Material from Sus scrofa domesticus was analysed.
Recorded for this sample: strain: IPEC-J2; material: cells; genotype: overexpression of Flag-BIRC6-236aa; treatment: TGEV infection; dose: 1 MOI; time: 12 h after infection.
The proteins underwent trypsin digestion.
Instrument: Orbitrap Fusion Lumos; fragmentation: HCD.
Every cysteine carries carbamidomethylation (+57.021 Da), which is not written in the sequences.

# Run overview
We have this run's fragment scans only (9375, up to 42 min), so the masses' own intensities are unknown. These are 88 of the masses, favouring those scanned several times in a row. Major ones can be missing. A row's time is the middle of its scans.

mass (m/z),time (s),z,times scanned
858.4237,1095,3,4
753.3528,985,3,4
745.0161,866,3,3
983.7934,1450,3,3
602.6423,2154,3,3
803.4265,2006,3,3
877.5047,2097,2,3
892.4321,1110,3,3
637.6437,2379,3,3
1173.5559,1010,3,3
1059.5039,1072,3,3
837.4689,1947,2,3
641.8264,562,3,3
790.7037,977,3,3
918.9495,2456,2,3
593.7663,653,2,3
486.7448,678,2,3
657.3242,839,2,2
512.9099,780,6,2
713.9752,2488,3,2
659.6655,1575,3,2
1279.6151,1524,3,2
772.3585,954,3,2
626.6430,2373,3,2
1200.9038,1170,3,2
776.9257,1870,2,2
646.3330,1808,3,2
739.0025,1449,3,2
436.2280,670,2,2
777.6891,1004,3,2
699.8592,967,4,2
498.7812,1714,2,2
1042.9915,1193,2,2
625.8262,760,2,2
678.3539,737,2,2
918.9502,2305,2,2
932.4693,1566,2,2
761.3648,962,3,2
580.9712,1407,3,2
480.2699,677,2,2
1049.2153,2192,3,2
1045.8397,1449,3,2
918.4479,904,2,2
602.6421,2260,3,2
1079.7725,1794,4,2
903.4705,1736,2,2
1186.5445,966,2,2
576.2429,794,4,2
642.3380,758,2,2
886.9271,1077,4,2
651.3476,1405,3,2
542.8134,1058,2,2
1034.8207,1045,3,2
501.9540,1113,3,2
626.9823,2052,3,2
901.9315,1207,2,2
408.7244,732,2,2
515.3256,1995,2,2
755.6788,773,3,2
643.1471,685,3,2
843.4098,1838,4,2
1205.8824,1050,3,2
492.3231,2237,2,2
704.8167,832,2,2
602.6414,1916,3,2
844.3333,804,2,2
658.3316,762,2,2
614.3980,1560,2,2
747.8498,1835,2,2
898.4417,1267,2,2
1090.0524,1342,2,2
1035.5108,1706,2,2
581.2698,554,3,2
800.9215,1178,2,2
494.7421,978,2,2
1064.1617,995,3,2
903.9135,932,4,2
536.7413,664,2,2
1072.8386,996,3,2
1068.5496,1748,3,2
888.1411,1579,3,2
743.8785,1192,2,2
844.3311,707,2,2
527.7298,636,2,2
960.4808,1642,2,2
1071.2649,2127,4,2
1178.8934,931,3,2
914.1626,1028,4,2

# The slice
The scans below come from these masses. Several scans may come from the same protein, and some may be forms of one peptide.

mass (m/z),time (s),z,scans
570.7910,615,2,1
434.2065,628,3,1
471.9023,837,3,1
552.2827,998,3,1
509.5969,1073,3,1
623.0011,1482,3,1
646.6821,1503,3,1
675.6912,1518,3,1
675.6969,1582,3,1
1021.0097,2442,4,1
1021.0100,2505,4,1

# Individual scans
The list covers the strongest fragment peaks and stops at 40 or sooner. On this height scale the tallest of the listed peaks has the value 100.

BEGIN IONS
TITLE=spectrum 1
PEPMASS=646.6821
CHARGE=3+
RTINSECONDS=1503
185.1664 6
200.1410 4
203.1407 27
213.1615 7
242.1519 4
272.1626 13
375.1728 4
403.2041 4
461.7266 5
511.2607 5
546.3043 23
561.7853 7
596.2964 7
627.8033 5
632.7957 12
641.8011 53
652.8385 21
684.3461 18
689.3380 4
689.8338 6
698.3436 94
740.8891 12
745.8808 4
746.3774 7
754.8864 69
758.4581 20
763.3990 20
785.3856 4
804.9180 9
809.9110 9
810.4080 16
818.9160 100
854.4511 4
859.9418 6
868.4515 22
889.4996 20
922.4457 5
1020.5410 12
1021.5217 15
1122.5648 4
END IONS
Call: QRLEEEHVTCLLQVLA
Posterior probability: 99%
From: Dual E2 ubiquitin-conjugating enzyme/E3 ubiquitin-protein ligase BIRC6 (A0A4X1TAP8)
Labelled peaks: 185.17 internal VL-CO | 203.14 y2 | 213.16 internal VL | 242.15 internal LQ | 375.17 internal TCL | 461.73 b7^2 | 511.26 b8^2 | 561.79 b9^2 | 632.80 b10-H2O^2 | 641.80 b10^2 | 689.34 b11-H2O^2 | 689.83 b11-NH3^2 | 698.34 b11^2 | 745.88 b12-H2O^2 | 746.38 b12-NH3^2 | 754.89 b12^2 | 785.39 b6 | 809.91 b13-H2O^2 | 810.41 b13-NH3^2 | 818.92 b13^2 | 859.94 b14-NH3^2 | 868.45 b14^2 | 922.45 b7 | 1021.52 b8 | 1122.56 b9

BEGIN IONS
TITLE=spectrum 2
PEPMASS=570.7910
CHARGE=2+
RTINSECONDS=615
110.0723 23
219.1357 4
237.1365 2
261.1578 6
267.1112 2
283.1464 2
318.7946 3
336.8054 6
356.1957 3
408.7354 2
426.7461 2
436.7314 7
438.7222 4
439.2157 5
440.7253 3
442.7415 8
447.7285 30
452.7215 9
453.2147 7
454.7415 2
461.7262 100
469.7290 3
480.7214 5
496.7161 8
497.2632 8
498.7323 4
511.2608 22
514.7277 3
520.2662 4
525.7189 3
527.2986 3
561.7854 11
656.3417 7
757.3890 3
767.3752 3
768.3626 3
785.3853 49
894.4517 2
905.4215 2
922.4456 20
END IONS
Relative to scan 1, this peptide measures about 797.46 Da lighter. Shared peaks include that scan's b6, b7, b7^2 and b8^2.
Call: QRLEEEHVT
Posterior probability: 99%
From: Dual E2 ubiquitin-conjugating enzyme/E3 ubiquitin-protein ligase BIRC6 (A0A4X1TAP8)
Labelled peaks: 110.07 imm(H) | 219.14 y2 | 237.14 internal HV | 267.11 internal EH | 356.20 y3 | 452.72 b7-H2O^2 | 453.21 b7-NH3^2 | 461.73 b7^2 | 511.26 b8^2 | 527.30 b4 | 561.79 p-H2O^2 | 656.34 b5 | 757.39 a6 | 767.38 b6-H2O | 768.36 b6-NH3 | 785.39 b6 | 894.45 a7 | 905.42 b7-NH3 | 922.45 b7

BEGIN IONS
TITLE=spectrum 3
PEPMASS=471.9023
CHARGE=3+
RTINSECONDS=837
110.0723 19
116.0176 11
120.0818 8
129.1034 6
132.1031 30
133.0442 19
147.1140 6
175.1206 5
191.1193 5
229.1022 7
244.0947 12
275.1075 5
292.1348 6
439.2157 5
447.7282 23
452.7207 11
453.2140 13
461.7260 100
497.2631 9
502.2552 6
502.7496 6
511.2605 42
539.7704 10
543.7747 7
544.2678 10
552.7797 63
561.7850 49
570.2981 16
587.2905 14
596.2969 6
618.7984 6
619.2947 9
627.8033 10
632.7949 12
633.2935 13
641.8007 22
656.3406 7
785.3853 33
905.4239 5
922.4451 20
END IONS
Compared with scan 2, the neutral mass is about 273.12 Da heavier. The peaks in common include scan 2's b5, b6, b7, b7^2 and b8^2.
Call: QRLEEEHVTCL
Posterior probability: 99%
From: Dual E2 ubiquitin-conjugating enzyme/E3 ubiquitin-protein ligase BIRC6 (A0A4X1TAP8)
Labelled peaks: 110.07 imm(H) | 132.10 y1 | 133.04 imm(C(cam)) | 191.12 b3-NH3^2 | 292.13 y2 | 452.72 b7-H2O^2 | 453.21 b7-NH3^2 | 461.73 b7^2 | 502.26 b8-H2O^2 | 502.75 b8-NH3^2 | 511.26 b8^2 | 552.78 b9-H2O^2 | 561.79 b9^2 | 632.79 b10-H2O^2 | 633.29 b10-NH3^2 | 641.80 b10^2 | 656.34 b5 | 785.39 b6 | 905.42 b7-NH3 | 922.45 b7

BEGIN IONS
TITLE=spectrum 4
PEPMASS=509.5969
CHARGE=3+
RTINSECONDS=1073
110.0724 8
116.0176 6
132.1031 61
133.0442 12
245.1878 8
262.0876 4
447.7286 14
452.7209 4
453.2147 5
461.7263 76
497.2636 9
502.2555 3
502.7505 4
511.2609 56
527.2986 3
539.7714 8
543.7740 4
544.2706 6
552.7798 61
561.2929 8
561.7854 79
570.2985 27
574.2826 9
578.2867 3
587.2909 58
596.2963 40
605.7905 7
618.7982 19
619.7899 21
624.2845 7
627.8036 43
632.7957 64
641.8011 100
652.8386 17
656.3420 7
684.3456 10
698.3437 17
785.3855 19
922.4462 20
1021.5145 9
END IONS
Compared with scan 3, this peptide measures about 113.08 Da heavier. Recurring here: scan 3's b5, b6, b7, b7^2, b8^2, b9^2, b10^2 and y1.
Call: QRLEEEHVTCLL
Posterior probability: 99%
From: Dual E2 ubiquitin-conjugating enzyme/E3 ubiquitin-protein ligase BIRC6 (A0A4X1TAP8)
Labelled peaks: 110.07 imm(H) | 132.10 y1 | 133.04 imm(C(cam)) | 245.19 y2 | 262.09 internal TC | 452.72 b7-H2O^2 | 453.21 b7-NH3^2 | 461.73 b7^2 | 502.26 b8-H2O^2 | 502.75 b8-NH3^2 | 511.26 b8^2 | 527.30 b4 | 552.78 b9-H2O^2 | 561.79 b9^2 | 632.80 b10-H2O^2 | 641.80 b10^2 | 656.34 b5 | 698.34 b11^2 | 785.39 b6 | 922.45 b7 | 1021.51 b8

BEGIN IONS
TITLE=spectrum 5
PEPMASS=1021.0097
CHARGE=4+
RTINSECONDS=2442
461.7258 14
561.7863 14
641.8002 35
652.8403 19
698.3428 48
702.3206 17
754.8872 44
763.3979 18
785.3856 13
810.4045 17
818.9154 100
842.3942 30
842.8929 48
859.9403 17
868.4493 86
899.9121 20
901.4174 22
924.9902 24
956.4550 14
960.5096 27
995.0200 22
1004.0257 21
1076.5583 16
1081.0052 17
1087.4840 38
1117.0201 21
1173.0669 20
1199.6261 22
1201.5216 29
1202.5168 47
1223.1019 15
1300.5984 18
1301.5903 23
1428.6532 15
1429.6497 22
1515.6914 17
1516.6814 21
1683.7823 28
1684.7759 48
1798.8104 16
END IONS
Relative to scan 1, the neutral mass is about 2142.99 Da heavier. The peaks in common include that scan's b6, b7^2, b9^2, b10^2, b11^2, b12^2, b13^2 and b14^2.
Call: QRLEEEHVTCLLQVLASYIN[+0.9840]PASGAVNGEAQSSHESR
Posterior probability: 60%
Could also be: QRLEEEHVTCLLQVLASYINPASGAVN[+0.9840]GEAQSSHESR (20%); QRLEEEHVTCLLQVLASYINPASGAVNGEAQSSHESR at M+1 (5%)
The 1 Da shift has two readings: isotope or deamidation.
From: Dual E2 ubiquitin-conjugating enzyme/E3 ubiquitin-protein ligase BIRC6 (A0A4X1TAP8)
Labelled peaks under the best match: 461.73 b7^2 | 561.79 b9^2 | 641.80 b10^2 | 698.34 b11^2 | 702.32 y6 | 754.89 b12^2 | 785.39 b6 | 810.40 b13-NH3^2 | 818.92 b13^2 | 842.39 y17^2 | 842.89 y17^2+i | 859.94 b14-NH3^2 | 868.45 b14^2 | 899.91 y18^2 | 901.42 y8 | 924.99 b15^2 | 956.46 y19^2 | 960.51 b16^2 | 995.02 b17-H2O^2 | 1004.03 b17^2 | 1076.56 b18-H2O^2 | 1087.48 y10 | 1117.02 y22^2 | 1199.63 b20^2 | 1201.52 y11 | 1223.10 y24^2 | 1300.60 y12 | 1301.59 y12+i | 1428.65 y14 | 1429.65 y14+i | 1515.69 y15 | 1683.78 y17 | 1684.78 y17+i | 1798.81 y18

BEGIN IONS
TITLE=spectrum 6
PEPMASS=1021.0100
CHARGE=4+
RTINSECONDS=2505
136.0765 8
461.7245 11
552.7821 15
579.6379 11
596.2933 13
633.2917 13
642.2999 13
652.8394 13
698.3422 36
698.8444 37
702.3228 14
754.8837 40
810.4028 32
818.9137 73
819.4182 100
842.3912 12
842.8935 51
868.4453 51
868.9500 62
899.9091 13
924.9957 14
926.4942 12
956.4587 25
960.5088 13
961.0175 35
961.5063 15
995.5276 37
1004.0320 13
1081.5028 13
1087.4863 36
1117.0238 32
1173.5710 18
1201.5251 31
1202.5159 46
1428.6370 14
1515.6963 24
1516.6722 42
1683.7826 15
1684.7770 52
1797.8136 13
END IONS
Relative to scan 1, this peptide measures about 2142.99 Da heavier. Shared peaks include scan 1's b7^2, b11^2, b12^2, b13^2 and b14^2.
Call: QRLEEEHVTCLLQVLASYINPASGAVN[+0.9840]GEAQSSHESR
Posterior probability: 75%
Could also be: QRLEEEHVTCLLQVLASYIN[+0.9840]PASGAVNGEAQSSHESR (10%)
These differ only in where the modification sits.
From: Dual E2 ubiquitin-conjugating enzyme/E3 ubiquitin-protein ligase BIRC6 (A0A4X1TAP8)
Labelled peaks under the best match: 136.08 imm(Y) | 461.72 b7^2 | 552.78 b9-H2O^2 | 633.29 b10-NH3^2 | 642.30 y12-H2O^2 | 698.34 b11^2 | 698.84 b11^2+i | 702.32 y6 | 754.88 b12^2 | 810.40 b13-NH3^2 | 818.91 b13^2 | 819.42 b13^2+i | 842.89 y17^2 | 868.45 b14^2 | 868.95 b14^2+i | 899.91 y18^2 | 925.00 b15^2 | 956.46 y19^2 | 960.51 b16^2 | 995.53 b17-NH3^2 | 1004.03 b17^2 | 1081.50 y21^2 | 1087.49 y10 | 1117.02 y22^2 | 1173.57 y23^2 | 1202.52 y11 | 1516.67 y15 | 1684.78 y17

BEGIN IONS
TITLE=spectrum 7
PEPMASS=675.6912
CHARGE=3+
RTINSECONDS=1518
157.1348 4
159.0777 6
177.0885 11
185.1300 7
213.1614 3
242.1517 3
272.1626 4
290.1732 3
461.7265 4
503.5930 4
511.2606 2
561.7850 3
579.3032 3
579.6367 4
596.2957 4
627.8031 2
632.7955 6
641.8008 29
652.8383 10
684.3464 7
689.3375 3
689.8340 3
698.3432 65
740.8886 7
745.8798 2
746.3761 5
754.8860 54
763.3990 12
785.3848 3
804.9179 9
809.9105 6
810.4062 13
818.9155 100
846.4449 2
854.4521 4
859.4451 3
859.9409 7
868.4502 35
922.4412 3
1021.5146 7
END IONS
Compared with scan 1, this peptide measures about 87.03 Da heavier. Shared peaks include that scan's b8, b8^2, b9^2, b10^2, b11^2, b12^2, b13^2 and b14^2. Shifted by that mass: that scan's y2 to 290.17 (y3 here).
Call: QRLEEEHVTCLLQVLAS
Posterior probability: 99%
From: Dual E2 ubiquitin-conjugating enzyme/E3 ubiquitin-protein ligase BIRC6 (A0A4X1TAP8)
Labelled peaks: 157.13 internal LA-CO | 159.08 y2-H2O | 177.09 y2 | 185.13 internal LA | 213.16 internal VL | 242.15 internal LQ | 272.16 y3-H2O | 290.17 y3 | 461.73 b7^2 | 511.26 b8^2 | 561.79 b9^2 | 632.80 b10-H2O^2 | 641.80 b10^2 | 689.34 b11-H2O^2 | 689.83 b11-NH3^2 | 698.34 b11^2 | 740.89 y13-H2O^2 | 745.88 b12-H2O^2 | 746.38 b12-NH3^2 | 754.89 b12^2 | 785.38 b6 | 809.91 b13-H2O^2 | 810.41 b13-NH3^2 | 818.92 b13^2 | 859.45 b14-H2O^2 | 859.94 b14-NH3^2 | 868.45 b14^2 | 922.44 b7 | 1021.51 b8

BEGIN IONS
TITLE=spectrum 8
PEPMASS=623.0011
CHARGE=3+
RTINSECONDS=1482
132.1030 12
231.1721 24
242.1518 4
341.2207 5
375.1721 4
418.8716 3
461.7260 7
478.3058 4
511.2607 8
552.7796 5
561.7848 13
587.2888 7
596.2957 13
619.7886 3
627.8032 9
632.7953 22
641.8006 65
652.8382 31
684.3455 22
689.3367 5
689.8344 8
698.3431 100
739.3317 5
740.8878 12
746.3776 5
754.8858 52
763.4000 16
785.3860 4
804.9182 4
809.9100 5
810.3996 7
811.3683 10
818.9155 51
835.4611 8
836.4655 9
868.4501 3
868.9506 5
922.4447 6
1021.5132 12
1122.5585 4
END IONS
Compared with scan 1, this peptide measures about 71.04 Da lighter. The peaks in common include that scan's b8^2, b9, b9^2, b10^2, b11^2, b12^2, b13^2 and b14^2. Moved by the same mass: scan 1's y2 to 132.10 (y1 here).
Call: QRLEEEHVTCLLQVL
Posterior probability: 99%
From: Dual E2 ubiquitin-conjugating enzyme/E3 ubiquitin-protein ligase BIRC6 (A0A4X1TAP8)
Labelled peaks: 132.10 y1 | 231.17 y2 | 242.15 internal LQ | 341.22 y3-H2O | 375.17 internal TCL | 461.73 b7^2 | 511.26 b8^2 | 552.78 b9-H2O^2 | 561.78 b9^2 | 632.80 b10-H2O^2 | 641.80 b10^2 | 689.34 b11-H2O^2 | 689.83 b11-NH3^2 | 698.34 b11^2 | 746.38 b12-NH3^2 | 754.89 b12^2 | 785.39 b6 | 809.91 b13-H2O^2 | 810.40 b13-NH3^2 | 818.92 b13^2 | 868.45 b14^2 | 868.95 b14^2+i | 922.44 b7 | 1021.51 b8 | 1122.56 b9

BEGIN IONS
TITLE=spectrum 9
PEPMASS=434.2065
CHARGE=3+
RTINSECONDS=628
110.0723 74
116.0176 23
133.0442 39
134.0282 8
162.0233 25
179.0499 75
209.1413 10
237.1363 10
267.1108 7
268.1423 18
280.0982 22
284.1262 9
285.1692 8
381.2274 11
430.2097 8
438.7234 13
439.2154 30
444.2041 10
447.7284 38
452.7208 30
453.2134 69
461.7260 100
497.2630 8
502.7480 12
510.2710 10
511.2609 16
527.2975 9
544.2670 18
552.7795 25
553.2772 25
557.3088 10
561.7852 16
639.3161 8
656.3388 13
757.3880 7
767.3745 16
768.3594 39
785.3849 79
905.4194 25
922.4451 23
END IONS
Against scan 3, the neutral mass is about 113.09 Da lighter. The peaks in common include that scan's b5, b6, b7, b7^2, b8^2 and b9^2. Moved by the same mass: that scan's y2 to 179.05 (y1 here).
Call: QRLEEEHVTC
Posterior probability: 99%
From: Dual E2 ubiquitin-conjugating enzyme/E3 ubiquitin-protein ligase BIRC6 (A0A4X1TAP8)
Labelled peaks: 110.07 imm(H) | 133.04 imm(C(cam)) | 179.05 y1 | 209.14 internal HV-CO | 237.14 internal HV | 267.11 internal EH | 268.14 b2-NH3 | 280.10 y2 | 285.17 b2 | 381.23 b3-NH3 | 452.72 b7-H2O^2 | 453.21 b7-NH3^2 | 461.73 b7^2 | 502.75 b8-NH3^2 | 510.27 b4-NH3 | 511.26 b8^2 | 527.30 b4 | 552.78 b9-H2O^2 | 553.28 b9-NH3^2 | 561.79 b9^2 | 639.32 b5-NH3 | 656.34 b5 | 757.39 a6 | 767.37 b6-H2O | 768.36 b6-NH3 | 785.38 b6 | 905.42 b7-NH3 | 922.45 b7

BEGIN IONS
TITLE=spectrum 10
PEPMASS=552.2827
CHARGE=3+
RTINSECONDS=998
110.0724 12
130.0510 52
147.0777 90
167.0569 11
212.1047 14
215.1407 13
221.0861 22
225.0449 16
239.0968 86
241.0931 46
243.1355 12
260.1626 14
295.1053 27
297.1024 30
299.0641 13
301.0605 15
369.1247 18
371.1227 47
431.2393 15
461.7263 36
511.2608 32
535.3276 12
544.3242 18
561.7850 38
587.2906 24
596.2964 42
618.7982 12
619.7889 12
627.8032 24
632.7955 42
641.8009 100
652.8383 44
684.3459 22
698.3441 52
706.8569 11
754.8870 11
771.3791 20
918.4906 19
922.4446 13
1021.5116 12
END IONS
Against scan 4, the neutral mass is about 128.06 Da heavier. Shared peaks include that scan's b7, b7^2, b8, b8^2, b9^2, b10^2 and b11^2. Moved by the same mass: scan 4's y1 to 260.16 (y2 here).
Call: QRLEEEHVTCLLQ
Posterior probability: 99%
From: Dual E2 ubiquitin-conjugating enzyme/E3 ubiquitin-protein ligase BIRC6 (A0A4X1TAP8)
Labelled peaks: 110.07 imm(H) | 130.05 y1-NH3 | 147.08 y1 | 243.14 y2-NH3 | 260.16 y2 | 461.73 b7^2 | 511.26 b8^2 | 561.79 b9^2 | 632.80 b10-H2O^2 | 641.80 b10^2 | 698.34 b11^2 | 754.89 b12^2 | 922.44 b7 | 1021.51 b8

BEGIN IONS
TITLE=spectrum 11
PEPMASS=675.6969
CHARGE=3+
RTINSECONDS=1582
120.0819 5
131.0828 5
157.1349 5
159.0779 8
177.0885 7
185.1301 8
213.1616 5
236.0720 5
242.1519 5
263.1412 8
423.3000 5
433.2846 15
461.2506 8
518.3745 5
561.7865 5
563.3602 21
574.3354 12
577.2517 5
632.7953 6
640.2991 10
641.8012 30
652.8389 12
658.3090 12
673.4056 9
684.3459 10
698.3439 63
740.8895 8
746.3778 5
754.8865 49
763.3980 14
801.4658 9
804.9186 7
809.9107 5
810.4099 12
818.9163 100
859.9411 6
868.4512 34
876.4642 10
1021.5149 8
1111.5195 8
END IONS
Same precursor as scan 7. The peaks in common include that scan's b8, b9^2, b10^2, b11^2, b12^2, b13^2, b14^2 and y2.
Call: QRLEEEHVTCLLQVLAS
Posterior probability: 90%
From: Dual E2 ubiquitin-conjugating enzyme/E3 ubiquitin-protein ligase BIRC6 (A0A4X1TAP8)
Labelled peaks: 157.13 internal LA-CO | 159.08 y2-H2O | 177.09 y2 | 185.13 internal LA | 213.16 internal VL | 242.15 internal LQ | 561.79 b9^2 | 632.80 b10-H2O^2 | 641.80 b10^2 | 698.34 b11^2 | 740.89 y13-H2O^2 | 746.38 b12-NH3^2 | 754.89 b12^2 | 809.91 b13-H2O^2 | 810.41 b13-NH3^2 | 818.92 b13^2 | 859.94 b14-NH3^2 | 868.45 b14^2 | 1021.51 b8

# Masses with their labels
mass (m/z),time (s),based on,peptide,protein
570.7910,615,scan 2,QRLEEEHVT,Dual E2 ubiquitin-conjugating enzyme/E3 ubiquitin-protein ligase BIRC6 (A0A4X1TAP8)
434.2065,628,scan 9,QRLEEEHVTC,Dual E2 ubiquitin-conjugating enzyme/E3 ubiquitin-protein ligase BIRC6 (A0A4X1TAP8)
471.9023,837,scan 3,QRLEEEHVTCL,Dual E2 ubiquitin-conjugating enzyme/E3 ubiquitin-protein ligase BIRC6 (A0A4X1TAP8)
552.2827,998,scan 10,QRLEEEHVTCLLQ,Dual E2 ubiquitin-conjugating enzyme/E3 ubiquitin-protein ligase BIRC6 (A0A4X1TAP8)
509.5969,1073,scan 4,QRLEEEHVTCLL,Dual E2 ubiquitin-conjugating enzyme/E3 ubiquitin-protein ligase BIRC6 (A0A4X1TAP8)
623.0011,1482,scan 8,QRLEEEHVTCLLQVL,Dual E2 ubiquitin-conjugating enzyme/E3 ubiquitin-protein ligase BIRC6 (A0A4X1TAP8)
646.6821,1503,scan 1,QRLEEEHVTCLLQVLA,Dual E2 ubiquitin-conjugating enzyme/E3 ubiquitin-protein ligase BIRC6 (A0A4X1TAP8)
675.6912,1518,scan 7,QRLEEEHVTCLLQVLAS,Dual E2 ubiquitin-conjugating enzyme/E3 ubiquitin-protein ligase BIRC6 (A0A4X1TAP8)
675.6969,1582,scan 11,QRLEEEHVTCLLQVLAS,Dual E2 ubiquitin-conjugating enzyme/E3 ubiquitin-protein ligase BIRC6 (A0A4X1TAP8)
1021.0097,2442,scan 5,QRLEEEHVTCLLQVLASYIN[+0.9840]PASGAVNGEAQSSHESR (uncertain),Dual E2 ubiquitin-conjugating enzyme/E3 ubiquitin-protein ligase BIRC6 (A0A4X1TAP8)
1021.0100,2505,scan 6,QRLEEEHVTCLLQVLASYINPASGAVN[+0.9840]GEAQSSHESR (site uncertain),Dual E2 ubiquitin-conjugating enzyme/E3 ubiquitin-protein ligase BIRC6 (A0A4X1TAP8)

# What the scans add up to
- Scans 1, 2, 3, 4, 5, 6, 7, 8, 9, 10 and 11: 9 peptides of Dual E2 ubiquitin-conjugating enzyme/E3 ubiquitin-protein ligase BIRC6 (A0A4X1TAP8). These scans cover residues 4344-4380 of its 4888 residues.